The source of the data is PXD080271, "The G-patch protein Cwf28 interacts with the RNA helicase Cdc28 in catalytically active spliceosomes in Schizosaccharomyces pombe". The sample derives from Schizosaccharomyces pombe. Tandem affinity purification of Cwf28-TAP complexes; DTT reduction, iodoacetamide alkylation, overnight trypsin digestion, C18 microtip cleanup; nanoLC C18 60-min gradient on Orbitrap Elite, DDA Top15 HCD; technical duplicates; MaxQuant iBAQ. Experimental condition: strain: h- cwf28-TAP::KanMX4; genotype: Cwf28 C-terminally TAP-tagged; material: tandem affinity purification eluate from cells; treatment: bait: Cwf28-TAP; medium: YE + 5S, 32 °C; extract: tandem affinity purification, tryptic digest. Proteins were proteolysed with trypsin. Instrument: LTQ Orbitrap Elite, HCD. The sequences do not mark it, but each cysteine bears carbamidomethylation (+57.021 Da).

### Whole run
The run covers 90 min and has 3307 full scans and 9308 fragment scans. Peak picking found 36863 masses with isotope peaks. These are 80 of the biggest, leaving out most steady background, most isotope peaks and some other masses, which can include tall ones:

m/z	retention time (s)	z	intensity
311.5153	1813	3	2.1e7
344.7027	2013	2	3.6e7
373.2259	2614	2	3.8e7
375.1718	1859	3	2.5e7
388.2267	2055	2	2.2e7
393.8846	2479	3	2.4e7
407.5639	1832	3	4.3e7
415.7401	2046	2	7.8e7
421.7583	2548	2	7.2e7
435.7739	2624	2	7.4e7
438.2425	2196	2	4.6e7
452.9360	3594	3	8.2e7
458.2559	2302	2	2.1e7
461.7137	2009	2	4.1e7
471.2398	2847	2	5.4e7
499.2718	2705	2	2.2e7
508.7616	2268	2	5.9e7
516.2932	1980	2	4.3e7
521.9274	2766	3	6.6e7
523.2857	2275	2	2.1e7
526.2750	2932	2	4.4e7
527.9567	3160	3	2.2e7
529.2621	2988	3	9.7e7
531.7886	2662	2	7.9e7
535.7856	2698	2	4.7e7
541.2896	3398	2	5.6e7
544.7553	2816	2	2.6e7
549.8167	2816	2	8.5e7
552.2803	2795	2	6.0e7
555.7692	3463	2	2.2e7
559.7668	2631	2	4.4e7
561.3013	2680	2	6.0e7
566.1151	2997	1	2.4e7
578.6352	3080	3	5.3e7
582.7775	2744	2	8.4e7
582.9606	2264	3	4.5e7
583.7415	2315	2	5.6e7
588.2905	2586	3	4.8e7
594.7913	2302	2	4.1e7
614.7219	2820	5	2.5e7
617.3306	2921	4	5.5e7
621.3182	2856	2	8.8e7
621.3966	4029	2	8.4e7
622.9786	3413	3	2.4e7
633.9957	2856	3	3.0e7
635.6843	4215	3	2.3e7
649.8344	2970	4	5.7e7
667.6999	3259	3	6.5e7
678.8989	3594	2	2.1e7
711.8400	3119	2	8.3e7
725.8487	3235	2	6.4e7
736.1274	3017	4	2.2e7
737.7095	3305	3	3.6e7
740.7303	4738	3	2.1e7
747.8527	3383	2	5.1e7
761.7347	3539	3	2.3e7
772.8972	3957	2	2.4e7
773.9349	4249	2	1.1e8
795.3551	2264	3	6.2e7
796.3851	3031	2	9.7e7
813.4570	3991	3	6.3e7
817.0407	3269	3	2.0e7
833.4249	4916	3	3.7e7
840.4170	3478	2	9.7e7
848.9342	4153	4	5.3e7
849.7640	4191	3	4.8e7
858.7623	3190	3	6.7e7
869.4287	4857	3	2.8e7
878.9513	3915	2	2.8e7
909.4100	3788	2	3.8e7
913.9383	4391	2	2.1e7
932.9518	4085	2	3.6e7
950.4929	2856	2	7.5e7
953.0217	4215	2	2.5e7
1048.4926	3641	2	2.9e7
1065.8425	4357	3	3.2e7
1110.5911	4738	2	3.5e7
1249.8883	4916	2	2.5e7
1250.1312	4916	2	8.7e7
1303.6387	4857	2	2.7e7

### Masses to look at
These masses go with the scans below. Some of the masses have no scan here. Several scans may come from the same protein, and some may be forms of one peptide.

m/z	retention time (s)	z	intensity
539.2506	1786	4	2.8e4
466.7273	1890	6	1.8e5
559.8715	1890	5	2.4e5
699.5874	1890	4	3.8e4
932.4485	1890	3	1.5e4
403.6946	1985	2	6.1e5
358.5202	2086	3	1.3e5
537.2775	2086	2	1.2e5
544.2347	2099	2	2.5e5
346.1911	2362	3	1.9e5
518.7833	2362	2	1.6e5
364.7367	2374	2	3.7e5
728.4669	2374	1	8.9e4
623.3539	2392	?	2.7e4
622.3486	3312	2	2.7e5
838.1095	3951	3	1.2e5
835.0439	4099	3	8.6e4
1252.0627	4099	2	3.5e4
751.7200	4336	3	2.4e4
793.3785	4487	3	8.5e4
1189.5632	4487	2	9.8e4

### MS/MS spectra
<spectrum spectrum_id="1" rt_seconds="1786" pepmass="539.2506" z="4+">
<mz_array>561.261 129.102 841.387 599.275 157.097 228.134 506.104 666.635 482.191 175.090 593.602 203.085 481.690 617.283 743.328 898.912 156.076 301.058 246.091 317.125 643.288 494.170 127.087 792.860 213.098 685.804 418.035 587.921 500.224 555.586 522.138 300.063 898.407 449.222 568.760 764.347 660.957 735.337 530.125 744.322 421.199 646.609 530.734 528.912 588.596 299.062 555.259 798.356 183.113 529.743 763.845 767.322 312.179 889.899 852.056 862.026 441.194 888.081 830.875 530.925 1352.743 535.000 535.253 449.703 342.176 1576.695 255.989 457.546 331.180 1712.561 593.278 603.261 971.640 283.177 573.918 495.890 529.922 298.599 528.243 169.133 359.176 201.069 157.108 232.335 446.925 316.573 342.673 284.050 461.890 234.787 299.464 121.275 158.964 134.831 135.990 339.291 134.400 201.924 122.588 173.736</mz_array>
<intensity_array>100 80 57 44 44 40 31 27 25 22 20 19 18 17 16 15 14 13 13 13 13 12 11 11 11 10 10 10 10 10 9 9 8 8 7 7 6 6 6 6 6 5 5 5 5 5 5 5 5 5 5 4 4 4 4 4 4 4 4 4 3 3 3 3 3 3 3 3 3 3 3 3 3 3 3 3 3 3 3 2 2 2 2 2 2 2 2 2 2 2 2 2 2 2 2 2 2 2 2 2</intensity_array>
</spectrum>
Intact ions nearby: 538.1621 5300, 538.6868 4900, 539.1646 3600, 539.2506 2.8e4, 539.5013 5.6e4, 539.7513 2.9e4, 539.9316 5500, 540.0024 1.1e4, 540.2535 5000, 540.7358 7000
Annotation: 156.076 y1+, 213.098 y2+, 449.222 y4+, 500.224 y10++, 568.760 y11++, 617.283 y12++, 457.546 y13+++, 743.328 y14++, 495.890 y14+++, 792.860 y15++, 528.912 y15+++, 841.387 y16++, 561.261 y16+++, 898.407 y17++, 599.275 y17+++, 666.635 y19+++, 157.097 b2+, 228.134 b3+, 359.176 b4+, 889.899 y17-NH3++, 129.102 a2+, 331.180 a4+, 535.000 precursor-NH3++++, 175.090 AM-CO internal, 203.085 AM internal, 246.091 MN internal, 317.125 AMN internal, 535.253 precursor-NH3++++ M+1, 898.912 y17++ M+1
Proposed peptide: GVAMNPVDHPHGGGNHQHVGH (firm)

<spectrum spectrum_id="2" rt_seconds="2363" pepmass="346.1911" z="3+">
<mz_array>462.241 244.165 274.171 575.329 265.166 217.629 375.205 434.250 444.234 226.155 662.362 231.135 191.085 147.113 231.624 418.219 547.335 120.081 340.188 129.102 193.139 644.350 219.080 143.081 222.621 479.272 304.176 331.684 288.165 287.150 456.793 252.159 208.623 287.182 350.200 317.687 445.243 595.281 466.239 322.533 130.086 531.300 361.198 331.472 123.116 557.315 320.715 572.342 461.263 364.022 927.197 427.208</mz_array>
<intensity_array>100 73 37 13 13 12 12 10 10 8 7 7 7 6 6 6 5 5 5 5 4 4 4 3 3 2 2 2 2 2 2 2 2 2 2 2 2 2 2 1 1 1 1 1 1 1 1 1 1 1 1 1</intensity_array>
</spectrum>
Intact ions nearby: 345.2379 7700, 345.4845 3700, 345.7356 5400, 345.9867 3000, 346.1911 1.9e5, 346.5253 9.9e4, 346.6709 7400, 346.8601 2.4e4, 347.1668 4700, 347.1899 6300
Annotation: 147.113 y1+, 244.165 y2+, 375.205 y3+, 304.176 b2+, 361.198 b3+, 462.241 b4+, 231.624 b4++, 575.329 b5+, 288.165 b5++, 662.362 b6+, 331.684 b6++, 129.102 y1-H2O+, 130.086 y1-NH3+, 226.155 y2-H2O+, 287.150 b2-NH3+, 444.234 b4-H2O+, 222.621 b4-H2O++, 557.315 b5-H2O+, 644.350 b6-H2O+, 434.250 a4+, 547.335 a5+, 340.188 precursor-H2O+++, 191.085 SM-CO internal, 219.080 SM internal, 120.081 Imm-F
Proposed peptide: FRGTISMPK (firm)

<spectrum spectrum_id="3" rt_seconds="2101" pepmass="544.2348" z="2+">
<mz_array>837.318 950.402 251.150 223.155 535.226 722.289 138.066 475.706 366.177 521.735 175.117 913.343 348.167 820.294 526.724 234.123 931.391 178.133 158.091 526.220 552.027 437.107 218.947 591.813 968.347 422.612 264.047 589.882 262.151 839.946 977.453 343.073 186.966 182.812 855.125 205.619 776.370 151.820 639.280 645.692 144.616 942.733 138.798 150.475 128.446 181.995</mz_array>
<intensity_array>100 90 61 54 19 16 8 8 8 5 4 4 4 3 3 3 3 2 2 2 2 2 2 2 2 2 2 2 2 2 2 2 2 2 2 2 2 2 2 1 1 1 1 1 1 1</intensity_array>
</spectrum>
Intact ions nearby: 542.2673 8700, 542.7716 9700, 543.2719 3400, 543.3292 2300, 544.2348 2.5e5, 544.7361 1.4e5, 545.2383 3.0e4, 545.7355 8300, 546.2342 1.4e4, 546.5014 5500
Annotation: no assignments
Proposed peptide: unassigned

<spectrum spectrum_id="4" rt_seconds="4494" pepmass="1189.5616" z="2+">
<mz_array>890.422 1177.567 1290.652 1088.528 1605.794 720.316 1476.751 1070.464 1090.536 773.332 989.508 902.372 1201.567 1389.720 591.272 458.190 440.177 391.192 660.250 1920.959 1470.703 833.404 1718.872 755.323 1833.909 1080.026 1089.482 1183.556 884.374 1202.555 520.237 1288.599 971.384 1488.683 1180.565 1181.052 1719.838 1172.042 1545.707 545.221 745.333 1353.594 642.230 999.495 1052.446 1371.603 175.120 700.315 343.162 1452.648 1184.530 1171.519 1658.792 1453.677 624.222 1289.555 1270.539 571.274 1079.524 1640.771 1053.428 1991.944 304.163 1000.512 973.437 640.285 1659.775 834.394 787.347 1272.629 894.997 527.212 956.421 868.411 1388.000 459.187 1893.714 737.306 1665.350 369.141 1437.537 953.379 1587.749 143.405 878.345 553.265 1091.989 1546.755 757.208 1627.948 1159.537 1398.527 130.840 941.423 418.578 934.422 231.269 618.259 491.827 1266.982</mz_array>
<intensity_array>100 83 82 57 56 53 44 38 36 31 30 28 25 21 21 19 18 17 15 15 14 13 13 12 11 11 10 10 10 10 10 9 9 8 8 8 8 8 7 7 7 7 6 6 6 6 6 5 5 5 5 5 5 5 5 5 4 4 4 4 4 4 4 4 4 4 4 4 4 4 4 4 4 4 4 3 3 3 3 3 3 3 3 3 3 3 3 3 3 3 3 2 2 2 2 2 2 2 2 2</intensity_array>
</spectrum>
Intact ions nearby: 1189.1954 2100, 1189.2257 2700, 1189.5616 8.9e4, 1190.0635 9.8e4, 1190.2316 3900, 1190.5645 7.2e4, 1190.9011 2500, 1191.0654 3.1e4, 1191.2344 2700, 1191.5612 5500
Annotation: 175.120 y1+, 304.163 y2+, 391.192 y3+, 520.237 y4+, 591.272 y5+, 720.316 y6+, 833.404 y7+, 890.422 y8+, 989.508 y9+, 1090.536 y10+, 1177.567 y11+, 1290.652 y12+, 1389.720 y13+, 1476.751 y14+, 1605.794 y15+, 1718.872 y16+, 1833.909 y17+, 1920.959 y18+, 1991.944 y19+, 1088.528 y21++, 458.190 b5+, 545.221 b6+, 660.250 b7+, 773.332 b8+, 902.372 b9+, 1201.567 b12+, 1288.599 b13+, 1488.683 b15+, 1545.707 b16+, 1658.792 b17+, 1159.537 y11-H2O+, 1272.629 y12-H2O+, 1079.524 y21-H2O++, 1080.026 y21-NH3++, 369.141 b4-H2O+, 440.177 b5-H2O+, 527.212 b6-H2O+, 642.230 b7-H2O+, 755.323 b8-H2O+, 884.374 b9-H2O+, 971.384 b10-H2O+, 1070.464 b11-H2O+, 1183.556 b12-H2O+, 1371.603 b14-H2O+, 1470.703 b15-H2O+, 1640.771 b17-H2O+, 745.333 a8+, 1180.565 precursor-H2O++, 1181.052 precursor-NH3++, 343.162 SPSA internal, 571.274 PSASDI internal
Proposed peptide: DSPSASDIESVLSTVGIEAESER (firm)

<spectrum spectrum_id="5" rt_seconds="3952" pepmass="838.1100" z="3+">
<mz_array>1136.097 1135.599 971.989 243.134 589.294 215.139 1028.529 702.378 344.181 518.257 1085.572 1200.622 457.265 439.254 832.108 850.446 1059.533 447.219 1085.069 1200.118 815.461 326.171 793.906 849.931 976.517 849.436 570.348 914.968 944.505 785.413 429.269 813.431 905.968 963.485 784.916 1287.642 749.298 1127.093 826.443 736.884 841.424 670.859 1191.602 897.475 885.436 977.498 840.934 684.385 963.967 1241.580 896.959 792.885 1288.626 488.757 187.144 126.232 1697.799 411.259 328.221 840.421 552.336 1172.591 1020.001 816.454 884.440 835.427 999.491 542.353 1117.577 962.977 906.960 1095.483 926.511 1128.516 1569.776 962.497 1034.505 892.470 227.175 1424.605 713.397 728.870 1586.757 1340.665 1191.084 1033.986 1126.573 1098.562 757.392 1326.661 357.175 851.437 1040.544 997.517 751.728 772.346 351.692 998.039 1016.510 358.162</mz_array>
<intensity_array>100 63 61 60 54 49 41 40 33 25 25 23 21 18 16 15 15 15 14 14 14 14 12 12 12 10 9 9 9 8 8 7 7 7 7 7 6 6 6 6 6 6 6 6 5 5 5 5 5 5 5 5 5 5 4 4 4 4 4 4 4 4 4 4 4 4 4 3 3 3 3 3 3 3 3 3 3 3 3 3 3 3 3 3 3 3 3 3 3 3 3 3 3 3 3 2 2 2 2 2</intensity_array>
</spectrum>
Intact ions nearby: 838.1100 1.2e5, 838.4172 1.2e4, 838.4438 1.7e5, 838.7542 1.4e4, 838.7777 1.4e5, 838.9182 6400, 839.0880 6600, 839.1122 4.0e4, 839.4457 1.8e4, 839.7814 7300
Annotation: 447.219 y4+, 518.257 y5+, 589.294 y6+, 702.378 y7+, 351.692 y7++, 815.461 y8+, 944.505 y9+, 1059.533 y10+, 1287.642 y12+, 736.884 y14++, 793.906 y15++, 850.446 y16++, 914.968 y17++, 971.989 y18++, 1028.529 y19++, 1085.069 y20++, 1135.599 y21++, 1200.118 y22++, 243.134 b2+, 344.181 b3+, 457.265 b4+, 570.348 b5+, 684.385 b6+, 813.431 b7+, 926.511 b8+, 670.859 b12++, 784.916 b14++, 849.436 b15++, 905.968 b16++, 998.039 b18++, 1569.776 y15-NH3+, 962.977 y18-H2O++, 963.485 y18-NH3++, 1127.093 y21-NH3++, 1191.602 y22-NH3++, 326.171 b3-H2O+, 439.254 b4-H2O+, 552.336 b5-H2O+, 840.421 b15-H2O++, 215.139 a2+, 429.269 a4+, 542.353 a5+, 832.108 precursor-H2O+++, 227.175 LI internal, 328.221 TLI internal, 357.175 INE internal, 358.162 IDE internal, 785.413 b14++ M+1, 849.931 b15++ M+1, 1085.572 y20++ M+1, 1136.097 y21++ M+1, 1200.622 y22++ M+1
Proposed peptide: IETLINELNGKDIDELIAAGNEK (firm)

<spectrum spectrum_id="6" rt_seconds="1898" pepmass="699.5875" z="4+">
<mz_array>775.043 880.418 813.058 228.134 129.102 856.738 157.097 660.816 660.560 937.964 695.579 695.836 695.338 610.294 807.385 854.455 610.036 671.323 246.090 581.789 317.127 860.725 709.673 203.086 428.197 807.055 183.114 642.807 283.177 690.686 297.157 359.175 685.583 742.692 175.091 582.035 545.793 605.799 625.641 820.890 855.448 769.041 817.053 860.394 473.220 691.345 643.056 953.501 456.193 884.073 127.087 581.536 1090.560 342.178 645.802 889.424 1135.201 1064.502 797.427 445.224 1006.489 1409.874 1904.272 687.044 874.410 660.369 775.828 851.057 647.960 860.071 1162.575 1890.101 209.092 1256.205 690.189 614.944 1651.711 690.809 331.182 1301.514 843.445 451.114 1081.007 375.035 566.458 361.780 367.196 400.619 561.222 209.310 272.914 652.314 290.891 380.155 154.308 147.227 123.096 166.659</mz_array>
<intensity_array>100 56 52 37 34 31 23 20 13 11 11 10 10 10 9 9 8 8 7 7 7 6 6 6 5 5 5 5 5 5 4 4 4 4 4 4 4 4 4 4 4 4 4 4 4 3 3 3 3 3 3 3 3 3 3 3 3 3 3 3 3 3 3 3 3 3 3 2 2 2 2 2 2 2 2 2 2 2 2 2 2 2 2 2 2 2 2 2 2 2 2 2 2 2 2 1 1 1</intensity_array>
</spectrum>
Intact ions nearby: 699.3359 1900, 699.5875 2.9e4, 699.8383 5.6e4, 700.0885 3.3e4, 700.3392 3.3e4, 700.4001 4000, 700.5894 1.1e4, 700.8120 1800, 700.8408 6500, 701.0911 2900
Relative to scan 1, this peptide measures about 641.35 Da heavier. Shared peaks include scan 1's b2+, b3+ and b4+. Moved by the same mass, divided by the ion's charge: scan 1's y1+ to 797.427 (y7+ here), y2+ to 854.455 (y8+ here), y11++ to 889.424 (y17++ here), y12++ to 937.964 (y18++ here), y13+++ to 671.323 (y19+++ here).
Annotation: 660.369 y6+, 797.427 y7+, 854.455 y8+, 545.793 y10++, 889.424 y17++, 937.964 y18++, 625.641 y18+++, 1006.489 y19++, 671.323 y19+++, 709.673 y20+++, 742.692 y21+++, 775.043 y22+++, 813.058 y23+++, 856.738 y24+++, 642.807 y24++++, 880.418 y25+++, 660.560 y25++++, 157.097 b2+, 228.134 b3+, 359.175 b4+, 473.220 b5+, 614.944 b18+++, 647.960 b19+++, 874.410 b26+++, 456.193 b5-NH3+, 652.314 b7-NH3+, 129.102 a2+, 331.182 a4+, 445.224 a5+, 695.338 precursor-NH3++++, 175.091 AM-CO internal, 203.086 AM internal, 246.090 MN internal, 317.127 AMN internal, 643.056 y24++++ M+1, 660.816 y25++++ M+1
Proposed peptide: GVAMNPVDHPHGGGNHQHVGHSTTVPR (firm)

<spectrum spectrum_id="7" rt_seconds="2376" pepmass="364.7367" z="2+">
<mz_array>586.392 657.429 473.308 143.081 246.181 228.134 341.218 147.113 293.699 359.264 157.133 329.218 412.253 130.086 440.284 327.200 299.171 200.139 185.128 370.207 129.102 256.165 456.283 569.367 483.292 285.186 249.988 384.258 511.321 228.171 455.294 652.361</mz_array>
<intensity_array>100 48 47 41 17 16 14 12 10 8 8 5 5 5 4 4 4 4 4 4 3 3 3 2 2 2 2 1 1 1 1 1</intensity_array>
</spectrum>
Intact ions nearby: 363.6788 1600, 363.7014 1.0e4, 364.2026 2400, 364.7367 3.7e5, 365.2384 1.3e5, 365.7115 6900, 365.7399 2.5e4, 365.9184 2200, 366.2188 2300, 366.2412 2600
Annotation: 147.113 y1+, 246.181 y2+, 359.264 y3+, 473.308 y4+, 586.392 y5+, 293.699 y5++, 657.429 y6+, 329.218 y6++, 143.081 b2+, 256.165 b3+, 370.207 b4+, 483.292 b5+, 129.102 y1-H2O+, 130.086 y1-NH3+, 455.294 y4-H2O+, 456.283 y4-NH3+, 569.367 y5-NH3+, 285.186 y5-NH3++, 228.171 a3+, 157.133 AI-CO internal, 185.128 AI internal, 200.139 IN-CO internal, 228.134 IN internal, 299.171 AIN internal, 327.200 NIV internal, 341.218 INI internal, 412.253 AINI internal, 440.284 INIV internal
Proposed peptide: AAINIVK (firm)

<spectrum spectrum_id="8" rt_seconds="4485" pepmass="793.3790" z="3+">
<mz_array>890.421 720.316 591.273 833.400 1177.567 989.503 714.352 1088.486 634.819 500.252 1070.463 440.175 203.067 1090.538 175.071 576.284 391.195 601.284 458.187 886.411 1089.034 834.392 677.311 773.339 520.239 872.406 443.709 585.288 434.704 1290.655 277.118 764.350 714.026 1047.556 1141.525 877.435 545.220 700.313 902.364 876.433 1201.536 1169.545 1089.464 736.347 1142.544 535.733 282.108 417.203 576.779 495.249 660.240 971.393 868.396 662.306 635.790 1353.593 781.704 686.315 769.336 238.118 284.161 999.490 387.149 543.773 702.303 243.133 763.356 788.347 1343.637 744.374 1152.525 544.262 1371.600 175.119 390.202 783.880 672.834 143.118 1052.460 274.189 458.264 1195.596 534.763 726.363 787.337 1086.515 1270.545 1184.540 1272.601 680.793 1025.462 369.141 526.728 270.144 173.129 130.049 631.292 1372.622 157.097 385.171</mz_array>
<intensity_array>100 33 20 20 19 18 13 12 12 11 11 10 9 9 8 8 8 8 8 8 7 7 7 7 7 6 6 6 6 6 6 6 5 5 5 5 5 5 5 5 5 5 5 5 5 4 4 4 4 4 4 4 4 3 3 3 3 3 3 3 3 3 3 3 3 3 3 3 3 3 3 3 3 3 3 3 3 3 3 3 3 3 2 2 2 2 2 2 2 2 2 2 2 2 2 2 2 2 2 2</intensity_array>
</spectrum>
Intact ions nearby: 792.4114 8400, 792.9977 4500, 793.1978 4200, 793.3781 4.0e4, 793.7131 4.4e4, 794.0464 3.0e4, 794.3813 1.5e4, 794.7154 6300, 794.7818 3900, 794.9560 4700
Same neutral mass as scan 4, at another charge and at about the same time. The peaks in common include that scan's y5+, y6+, y7+, y8+, y9+, y10+, y11+ and y12+.
Annotation: 175.119 y1+, 391.195 y3+, 520.239 y4+, 591.273 y5+, 720.316 y6+, 833.400 y7+, 417.203 y7++, 890.421 y8+, 989.503 y9+, 495.249 y9++, 1090.538 y10+, 1177.567 y11+, 1290.655 y12+, 203.067 b2+, 387.149 b4+, 458.187 b5+, 545.220 b6+, 660.240 b7+, 773.339 b8+, 902.364 b9+, 1088.486 b11+, 702.303 y6-H2O+, 872.406 y8-H2O+, 282.108 b3-H2O+, 369.141 b4-H2O+, 440.175 b5-H2O+, 971.393 b10-H2O+, 1070.463 b11-H2O+, 175.071 a2+, 157.097 VG internal, 243.133 IE internal
Proposed peptide: DSPSASDIESVLSTVGIEAESER (firm)

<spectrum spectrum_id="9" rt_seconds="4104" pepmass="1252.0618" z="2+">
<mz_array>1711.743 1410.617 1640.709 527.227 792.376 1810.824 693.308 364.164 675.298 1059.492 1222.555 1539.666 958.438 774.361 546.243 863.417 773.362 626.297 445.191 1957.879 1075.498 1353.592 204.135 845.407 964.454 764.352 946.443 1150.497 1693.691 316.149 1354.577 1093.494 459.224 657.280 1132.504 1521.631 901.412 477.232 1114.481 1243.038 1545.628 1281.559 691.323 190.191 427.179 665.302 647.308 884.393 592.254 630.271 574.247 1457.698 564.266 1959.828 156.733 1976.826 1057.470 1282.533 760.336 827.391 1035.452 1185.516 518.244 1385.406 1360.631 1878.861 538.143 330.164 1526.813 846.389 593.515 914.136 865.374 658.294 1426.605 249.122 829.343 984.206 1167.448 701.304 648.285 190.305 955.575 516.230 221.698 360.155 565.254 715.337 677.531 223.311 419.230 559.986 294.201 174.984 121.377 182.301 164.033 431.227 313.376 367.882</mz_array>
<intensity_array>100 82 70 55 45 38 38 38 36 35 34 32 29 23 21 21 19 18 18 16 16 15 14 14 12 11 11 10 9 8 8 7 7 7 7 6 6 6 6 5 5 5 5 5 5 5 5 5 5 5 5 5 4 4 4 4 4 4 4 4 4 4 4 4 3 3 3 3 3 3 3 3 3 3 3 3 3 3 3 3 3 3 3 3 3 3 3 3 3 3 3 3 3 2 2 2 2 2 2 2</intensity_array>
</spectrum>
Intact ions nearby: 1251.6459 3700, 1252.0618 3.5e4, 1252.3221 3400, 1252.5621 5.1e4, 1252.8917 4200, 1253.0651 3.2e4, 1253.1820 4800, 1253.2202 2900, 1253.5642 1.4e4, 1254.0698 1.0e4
Annotation: 204.135 y2+, 364.164 y3+, 527.227 y4+, 626.297 y5+, 773.362 y6+, 901.412 y7+, 958.438 y8+, 1059.492 y9+, 1222.555 y10+, 1353.592 y11+, 1410.617 y12+, 1539.666 y13+, 1640.709 y14+, 1711.743 y15+, 1810.824 y16+, 1957.879 y17+, 316.149 b3+, 445.191 b4+, 546.243 b5+, 693.308 b6+, 792.376 b7+, 863.417 b8+, 964.454 b9+, 1093.494 b10+, 1281.559 b12+, 884.393 y7-NH3+, 1521.631 y13-H2O+, 427.179 b4-H2O+, 675.298 b6-H2O+, 774.361 b7-H2O+, 845.407 b8-H2O+, 946.443 b9-H2O+, 1075.498 b10-H2O+, 1132.504 b11-H2O+, 1426.605 b13-H2O+, 518.244 a5+, 1243.038 precursor-H2O++, 249.122 TF internal, 330.164 VET internal, 419.230 TFVA internal, 477.232 VETF internal
Proposed peptide: TDVETFVATEGMYTGQFVYCGK (firm)

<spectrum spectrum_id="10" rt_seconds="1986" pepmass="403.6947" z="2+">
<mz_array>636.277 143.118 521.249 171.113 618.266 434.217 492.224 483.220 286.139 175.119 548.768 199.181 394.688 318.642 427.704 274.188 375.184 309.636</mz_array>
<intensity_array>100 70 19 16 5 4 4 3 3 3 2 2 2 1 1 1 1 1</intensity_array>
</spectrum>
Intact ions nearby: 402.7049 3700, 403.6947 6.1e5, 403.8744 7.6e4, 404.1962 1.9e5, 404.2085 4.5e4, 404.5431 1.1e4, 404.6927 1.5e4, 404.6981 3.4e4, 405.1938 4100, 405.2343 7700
Annotation: 175.119 y1+, 274.188 y2+, 434.217 y3+, 521.249 y4+, 636.277 y5+, 318.642 y5++, 375.184 y6++, 171.113 b2+, 286.139 b3+, 618.266 y5-H2O+, 309.636 y5-H2O++, 143.118 a2+, 394.688 precursor-H2O++
Proposed peptide: GIDSCVR (firm)

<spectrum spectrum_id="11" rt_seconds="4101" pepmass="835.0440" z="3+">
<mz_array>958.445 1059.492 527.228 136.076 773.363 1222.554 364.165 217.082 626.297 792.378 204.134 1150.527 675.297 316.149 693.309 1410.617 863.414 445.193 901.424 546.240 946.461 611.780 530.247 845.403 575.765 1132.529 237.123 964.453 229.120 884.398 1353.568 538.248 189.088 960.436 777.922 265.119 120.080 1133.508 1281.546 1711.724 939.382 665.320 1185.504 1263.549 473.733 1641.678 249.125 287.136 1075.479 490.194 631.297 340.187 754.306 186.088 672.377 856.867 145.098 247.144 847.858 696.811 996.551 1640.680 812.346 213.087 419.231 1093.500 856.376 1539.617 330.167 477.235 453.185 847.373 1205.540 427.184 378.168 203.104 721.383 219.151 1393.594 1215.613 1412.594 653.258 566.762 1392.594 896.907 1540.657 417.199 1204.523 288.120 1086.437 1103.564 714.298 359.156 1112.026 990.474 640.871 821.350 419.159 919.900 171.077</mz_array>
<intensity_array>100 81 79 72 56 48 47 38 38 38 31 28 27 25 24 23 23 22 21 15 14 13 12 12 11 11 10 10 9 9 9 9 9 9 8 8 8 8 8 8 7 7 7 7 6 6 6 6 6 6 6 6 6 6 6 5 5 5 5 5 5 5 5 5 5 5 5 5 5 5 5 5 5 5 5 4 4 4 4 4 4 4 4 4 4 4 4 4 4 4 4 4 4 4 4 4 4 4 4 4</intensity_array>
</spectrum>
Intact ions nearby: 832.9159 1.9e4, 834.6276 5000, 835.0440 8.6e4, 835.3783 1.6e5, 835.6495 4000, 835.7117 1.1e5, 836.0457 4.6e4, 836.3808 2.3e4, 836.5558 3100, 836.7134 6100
Same neutral mass as scan 9, in a different charge state and at about the same time. Shared peaks include scan 9's y4+, y5+, y6+, y7+, y8+, y9+, y10+ and y12+.
Annotation: 204.134 y2+, 364.165 y3+, 527.228 y4+, 626.297 y5+, 773.363 y6+, 901.424 y7+, 958.445 y8+, 1059.492 y9+, 530.247 y9++, 1222.554 y10+, 611.780 y10++, 1410.617 y12+, 856.376 y15++, 217.082 b2+, 316.149 b3+, 445.193 b4+, 546.240 b5+, 693.309 b6+, 792.378 b7+, 863.414 b8+, 964.453 b9+, 1093.500 b10+, 1150.527 b11+, 884.398 y7-NH3+, 1392.594 y12-H2O+, 1393.594 y12-NH3+, 696.811 y12-H2O++, 812.346 y14-NH3++, 847.373 y15-H2O++, 847.858 y15-NH3++, 896.907 y16-H2O++, 427.184 b4-H2O+, 675.297 b6-H2O+, 845.403 b8-H2O+, 1263.549 b12-H2O+, 189.088 a2+, 417.199 a4+, 186.088 GQ internal, 219.151 FV-CO internal, 229.120 VE internal, 237.123 YT-CO internal, 247.144 FV internal, 249.125 TF internal, 265.119 YT internal, 287.136 TGQ internal, 288.120 TEG internal, 330.167 VET internal, 359.156 ATEG internal, 378.168 ETF internal, 419.159 TEGM internal, 419.231 TFVA internal, 477.235 VETF internal, 120.080 Imm-F, 136.076 Imm-Y
Proposed peptide: TDVETFVATEGMYTGQFVYCGK (firm)

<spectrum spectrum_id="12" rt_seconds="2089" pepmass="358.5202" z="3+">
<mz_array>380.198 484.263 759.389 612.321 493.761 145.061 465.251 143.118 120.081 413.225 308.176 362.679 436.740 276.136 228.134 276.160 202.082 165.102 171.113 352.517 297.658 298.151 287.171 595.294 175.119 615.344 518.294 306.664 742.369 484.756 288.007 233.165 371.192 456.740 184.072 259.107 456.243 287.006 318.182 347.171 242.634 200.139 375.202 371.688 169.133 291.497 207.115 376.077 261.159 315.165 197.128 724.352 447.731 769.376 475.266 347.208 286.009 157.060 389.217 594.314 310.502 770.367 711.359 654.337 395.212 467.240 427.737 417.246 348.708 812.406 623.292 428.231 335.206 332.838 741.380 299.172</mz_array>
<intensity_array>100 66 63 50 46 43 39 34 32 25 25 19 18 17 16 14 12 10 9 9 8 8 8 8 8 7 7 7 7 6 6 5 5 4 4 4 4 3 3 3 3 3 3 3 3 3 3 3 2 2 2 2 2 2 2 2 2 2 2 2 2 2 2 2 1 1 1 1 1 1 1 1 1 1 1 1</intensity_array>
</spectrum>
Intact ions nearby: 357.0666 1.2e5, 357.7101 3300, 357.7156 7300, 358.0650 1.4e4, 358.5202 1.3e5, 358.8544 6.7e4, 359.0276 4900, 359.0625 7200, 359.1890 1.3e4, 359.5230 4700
Annotation: 175.119 y1+, 413.225 y3+, 207.115 y3++, 484.263 y4+, 242.634 y4++, 612.321 y5+, 306.664 y5++, 759.389 y6+, 380.198 y6++, 436.740 y7++, 291.497 y7+++, 465.251 y8++, 310.502 y8+++, 493.761 y9++, 145.061 b2+, 202.082 b3+, 315.165 b4+, 395.212 y3-H2O+, 467.240 y4-NH3+, 594.314 y5-H2O+, 595.294 y5-NH3+, 297.658 y5-H2O++, 298.151 y5-NH3++, 741.380 y6-H2O+, 742.369 y6-NH3+, 371.192 y6-H2O++, 371.688 y6-NH3++, 427.737 y7-H2O++, 428.231 y7-NH3++, 456.243 y8-H2O++, 456.740 y8-NH3++, 484.756 y9-H2O++, 184.072 b3-H2O+, 287.171 a4+, 352.517 precursor-H2O+++, 143.118 GI-CO internal, 171.113 GI internal, 228.134 GGI internal, 233.165 IF-CO internal, 261.159 IF internal, 276.136 FQ internal, 318.182 GIF internal, 347.171 FQA internal, 375.202 GGIF internal, 389.217 IFQ internal, 120.081 Imm-F
Proposed peptide: SGGIFQAHTR (firm)

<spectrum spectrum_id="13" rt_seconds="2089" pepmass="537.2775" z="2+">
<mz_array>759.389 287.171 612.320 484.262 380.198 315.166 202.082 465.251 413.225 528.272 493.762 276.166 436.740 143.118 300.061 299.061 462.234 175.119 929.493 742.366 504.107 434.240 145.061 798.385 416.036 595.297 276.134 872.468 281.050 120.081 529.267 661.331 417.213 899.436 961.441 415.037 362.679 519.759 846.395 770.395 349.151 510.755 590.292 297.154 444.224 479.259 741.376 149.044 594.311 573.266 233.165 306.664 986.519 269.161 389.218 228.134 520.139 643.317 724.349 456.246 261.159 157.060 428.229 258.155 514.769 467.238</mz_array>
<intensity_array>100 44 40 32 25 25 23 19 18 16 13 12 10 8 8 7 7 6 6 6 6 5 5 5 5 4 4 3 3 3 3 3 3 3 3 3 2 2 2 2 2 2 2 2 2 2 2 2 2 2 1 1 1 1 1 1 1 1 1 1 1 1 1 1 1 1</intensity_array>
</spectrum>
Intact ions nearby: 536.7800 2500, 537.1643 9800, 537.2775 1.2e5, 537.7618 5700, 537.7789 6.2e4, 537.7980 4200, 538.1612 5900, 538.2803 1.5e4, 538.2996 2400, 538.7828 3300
The same neutral mass as scan 12, in a different charge state and at about the same time. Shared peaks include scan 12's y4+, y5+, y5++, y6+, y6++, y7++, y8++ and y9++.
Annotation: 175.119 y1+, 276.166 y2+, 413.225 y3+, 484.262 y4+, 612.320 y5+, 306.664 y5++, 759.389 y6+, 380.198 y6++, 872.468 y7+, 436.740 y7++, 929.493 y8+, 465.251 y8++, 986.519 y9+, 493.762 y9++, 145.061 b2+, 202.082 b3+, 315.166 b4+, 462.234 b5+, 590.292 b6+, 661.331 b7+, 798.385 b8+, 899.436 b9+, 258.155 y2-H2O+, 467.238 y4-NH3+, 594.311 y5-H2O+, 595.297 y5-NH3+, 741.376 y6-H2O+, 742.366 y6-NH3+, 428.229 y7-NH3++, 456.246 y8-H2O++, 297.154 b4-H2O+, 444.224 b5-H2O+, 573.266 b6-NH3+, 643.317 b7-H2O+, 287.171 a4+, 434.240 a5+, 770.395 a8+, 528.272 precursor-H2O++, 228.134 GGI internal, 233.165 IF-CO internal, 261.159 IF internal, 276.134 FQ internal, 389.218 IFQ internal, 120.081 Imm-F
Proposed peptide: SGGIFQAHTR (firm)

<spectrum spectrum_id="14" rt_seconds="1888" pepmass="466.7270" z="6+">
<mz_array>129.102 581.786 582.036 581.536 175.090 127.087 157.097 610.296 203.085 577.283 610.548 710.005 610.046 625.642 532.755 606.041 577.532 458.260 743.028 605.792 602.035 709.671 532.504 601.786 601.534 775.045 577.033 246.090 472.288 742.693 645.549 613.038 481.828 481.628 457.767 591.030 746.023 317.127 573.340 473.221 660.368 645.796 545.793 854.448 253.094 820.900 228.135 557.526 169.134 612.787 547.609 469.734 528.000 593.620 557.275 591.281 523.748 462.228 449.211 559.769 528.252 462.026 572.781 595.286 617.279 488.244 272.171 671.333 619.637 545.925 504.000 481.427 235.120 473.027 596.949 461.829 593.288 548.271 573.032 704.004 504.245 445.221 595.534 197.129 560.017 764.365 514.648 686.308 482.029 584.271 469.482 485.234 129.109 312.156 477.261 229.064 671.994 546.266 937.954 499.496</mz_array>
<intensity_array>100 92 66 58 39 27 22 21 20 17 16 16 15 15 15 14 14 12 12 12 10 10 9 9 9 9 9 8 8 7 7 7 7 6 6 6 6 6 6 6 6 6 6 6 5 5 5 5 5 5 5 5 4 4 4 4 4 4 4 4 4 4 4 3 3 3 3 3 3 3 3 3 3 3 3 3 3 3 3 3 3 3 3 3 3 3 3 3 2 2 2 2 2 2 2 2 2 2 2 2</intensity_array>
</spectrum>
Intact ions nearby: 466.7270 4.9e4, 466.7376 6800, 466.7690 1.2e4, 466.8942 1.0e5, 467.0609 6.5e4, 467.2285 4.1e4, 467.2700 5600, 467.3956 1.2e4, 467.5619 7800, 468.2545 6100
Same neutral mass as scan 6, in a different charge state and at about the same time. The peaks in common include scan 6's y8+, y10++, y18++, y18+++, y19+++, y20+++, y21+++ and y22+++.
Annotation: 272.171 y2+, 472.288 y4+, 573.340 y5+, 660.368 y6+, 854.448 y8+, 477.261 y9++, 545.793 y10++, 820.900 y16++, 547.609 y16+++, 593.288 y17+++, 937.954 y18++, 625.642 y18+++, 671.333 y19+++, 709.671 y20+++, 742.693 y21+++, 775.045 y22+++, 157.097 b2+, 228.135 b3+, 473.221 b5+, 129.102 a2+, 445.221 a5+, 312.156 PVD internal, 317.127 AMN internal, 449.211 PVDH internal, 546.266 PVDHP internal, 593.620 y17+++ M+1, 710.005 y20+++ M+1, 743.028 y21+++ M+1
Proposed peptide: GVAMNPVDHPHGGGNHQHVGHSTTVPR (firm)

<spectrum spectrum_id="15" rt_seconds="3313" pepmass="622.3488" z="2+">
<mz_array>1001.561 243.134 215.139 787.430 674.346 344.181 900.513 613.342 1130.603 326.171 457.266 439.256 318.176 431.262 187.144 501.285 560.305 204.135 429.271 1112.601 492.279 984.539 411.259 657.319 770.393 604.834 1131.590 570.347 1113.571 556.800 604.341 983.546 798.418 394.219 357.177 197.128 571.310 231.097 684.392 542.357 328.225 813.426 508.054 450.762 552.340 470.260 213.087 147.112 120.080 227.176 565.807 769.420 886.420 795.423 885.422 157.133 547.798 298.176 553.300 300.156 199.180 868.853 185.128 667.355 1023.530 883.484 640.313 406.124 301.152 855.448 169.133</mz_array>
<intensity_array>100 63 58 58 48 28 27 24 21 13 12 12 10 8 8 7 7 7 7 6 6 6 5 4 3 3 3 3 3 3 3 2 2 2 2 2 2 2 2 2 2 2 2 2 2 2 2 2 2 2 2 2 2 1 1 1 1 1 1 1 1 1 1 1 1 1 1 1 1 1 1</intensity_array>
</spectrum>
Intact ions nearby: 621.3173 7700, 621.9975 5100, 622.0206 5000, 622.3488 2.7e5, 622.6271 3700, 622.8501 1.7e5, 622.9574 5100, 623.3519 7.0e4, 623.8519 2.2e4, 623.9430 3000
Against scan 5, this peptide measures about 1268.63 Da lighter. Shared peaks include that scan's b2+, b3+, b4+, b5+, b6+ and b7+. Moved by the same mass, divided by the ion's charge: scan 5's y19++ to 394.219 (y7++ here), y20++ to 450.762 (y8++ here), y21++ to 501.285 (y9++ here), y22++ to 565.807 (y10++ here).
Annotation: 147.112 y1+, 204.135 y2+, 318.176 y3+, 431.262 y4+, 560.305 y5+, 674.346 y6+, 787.430 y7+, 394.219 y7++, 900.513 y8+, 450.762 y8++, 1001.561 y9+, 501.285 y9++, 1130.603 y10+, 565.807 y10++, 243.134 b2+, 344.181 b3+, 457.266 b4+, 570.347 b5+, 684.392 b6+, 813.426 b7+, 301.152 y3-NH3+, 657.319 y6-NH3+, 769.420 y7-H2O+, 883.484 y8-NH3+, 983.546 y9-H2O+, 984.539 y9-NH3+, 492.279 y9-H2O++, 1112.601 y10-H2O+, 1113.571 y10-NH3+, 556.800 y10-H2O++, 326.171 b3-H2O+, 439.256 b4-H2O+, 552.340 b5-H2O+, 795.423 b7-H2O+, 1023.530 b9-NH3+, 215.139 a2+, 429.271 a4+, 542.357 a5+, 613.342 precursor-H2O++, 199.180 LI-CO internal, 213.087 ET-H2O internal, 227.176 LI internal, 231.097 ET internal, 328.225 TLI internal, 357.177 INE internal, 470.260 LINE internal
Proposed peptide: IETLINELNGK (firm)

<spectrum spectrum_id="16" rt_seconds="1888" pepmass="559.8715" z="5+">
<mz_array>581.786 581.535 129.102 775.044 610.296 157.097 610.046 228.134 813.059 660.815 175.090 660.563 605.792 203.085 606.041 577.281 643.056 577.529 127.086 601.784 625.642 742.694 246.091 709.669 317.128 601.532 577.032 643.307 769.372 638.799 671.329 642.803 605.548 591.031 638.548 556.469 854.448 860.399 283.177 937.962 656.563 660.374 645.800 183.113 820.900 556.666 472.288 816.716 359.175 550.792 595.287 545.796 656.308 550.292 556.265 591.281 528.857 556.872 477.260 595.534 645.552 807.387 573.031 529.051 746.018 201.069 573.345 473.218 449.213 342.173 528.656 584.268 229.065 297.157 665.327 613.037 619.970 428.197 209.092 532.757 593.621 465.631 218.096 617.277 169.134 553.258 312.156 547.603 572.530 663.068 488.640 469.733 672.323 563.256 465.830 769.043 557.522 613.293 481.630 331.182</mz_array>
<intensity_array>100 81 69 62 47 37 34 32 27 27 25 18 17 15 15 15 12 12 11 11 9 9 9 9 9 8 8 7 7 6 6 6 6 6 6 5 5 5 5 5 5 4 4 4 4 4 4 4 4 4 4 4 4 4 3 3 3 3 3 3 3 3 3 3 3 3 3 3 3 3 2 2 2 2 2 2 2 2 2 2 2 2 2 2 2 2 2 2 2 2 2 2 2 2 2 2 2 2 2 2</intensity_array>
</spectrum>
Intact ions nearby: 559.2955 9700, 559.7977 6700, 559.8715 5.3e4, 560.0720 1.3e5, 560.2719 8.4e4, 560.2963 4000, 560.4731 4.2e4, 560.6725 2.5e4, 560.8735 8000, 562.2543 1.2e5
Same neutral mass as scan 6, at another charge and at about the same time. Recurring here: that scan's y10++, y18++, y18+++, y19+++, y20+++, y21+++, y22+++ and y23+++.
Annotation: 472.288 y4+, 660.374 y6+, 854.448 y8+, 477.260 y9++, 545.796 y10++, 820.900 y16++, 547.603 y16+++, 937.962 y18++, 625.642 y18+++, 671.329 y19+++, 709.669 y20+++, 742.694 y21+++, 775.044 y22+++, 813.059 y23+++, 528.656 y25^5, 157.097 b2+, 228.134 b3+, 359.175 b4+, 473.218 b5+, 129.102 a2+, 331.182 a4+, 556.265 precursor-H2O^5, 556.469 precursor-NH3^5, 312.156 PVD internal, 317.128 AMN internal, 449.213 PVDH internal, 528.857 y25^5 M+1, 556.666 precursor-NH3^5 M+1, 556.872 precursor-NH3^5 M+2
Proposed peptide: GVAMNPVDHPHGGGNHQHVGHSTTVPR (firm)

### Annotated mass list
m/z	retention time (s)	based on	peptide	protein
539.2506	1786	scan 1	GVAMNPVDHPHGGGNHQHVGH	rpl803
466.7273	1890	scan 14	GVAMNPVDHPHGGGNHQHVGHSTTVPR	rpl803
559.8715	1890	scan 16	GVAMNPVDHPHGGGNHQHVGHSTTVPR	rpl803
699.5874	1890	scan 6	GVAMNPVDHPHGGGNHQHVGHSTTVPR	rpl803
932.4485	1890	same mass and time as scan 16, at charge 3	GVAMNPVDHPHGGGNHQHVGHSTTVPR	rpl803
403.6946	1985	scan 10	GIDSCVR	rpl3201 (or a close relative)
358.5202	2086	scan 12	SGGIFQAHTR	rpl803
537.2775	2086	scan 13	SGGIFQAHTR	rpl803
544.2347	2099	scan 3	unknown	-
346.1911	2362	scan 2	FRGTISMPK	rpl3201 (or a close relative)
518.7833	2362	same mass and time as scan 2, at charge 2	FRGTISMPK	rpl3201 (or a close relative)
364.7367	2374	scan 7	AAINIVK	rpl3201
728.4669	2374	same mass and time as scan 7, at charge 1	AAINIVK	rpl3201
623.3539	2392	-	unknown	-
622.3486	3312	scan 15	IETLINELNGK	rpp201
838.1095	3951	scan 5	IETLINELNGKDIDELIAAGNEK	rpp201
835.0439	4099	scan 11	TDVETFVATEGMYTGQFVYCGK	rpl803
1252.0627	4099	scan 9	TDVETFVATEGMYTGQFVYCGK	rpl803
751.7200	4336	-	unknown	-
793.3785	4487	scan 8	DSPSASDIESVLSTVGIEAESER	rpp201
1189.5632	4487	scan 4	DSPSASDIESVLSTVGIEAESER	rpp201

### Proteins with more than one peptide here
- Scans 1, 6, 9, 11, 12, 13, 14 and 16: 4 peptides of Large ribosomal subunit protein uL2C (rpl803, P0CT72). These scans cover residues 11-20, 70-91 and 200-226 of its 253 residues.
- Scans 2, 7 and 10: 3 peptides of Large ribosomal subunit protein eL32B (rpl3201, O42935). These scans cover residues 2-8, 34-40 and 43-51 of its 127 residues. 2 of the peptides could also come from a close relative.
- Scans 4, 5, 8 and 15: 3 peptides of Large ribosomal subunit protein P2A (rpp201, P08094). These scans cover residues 16-61 of its 110 residues.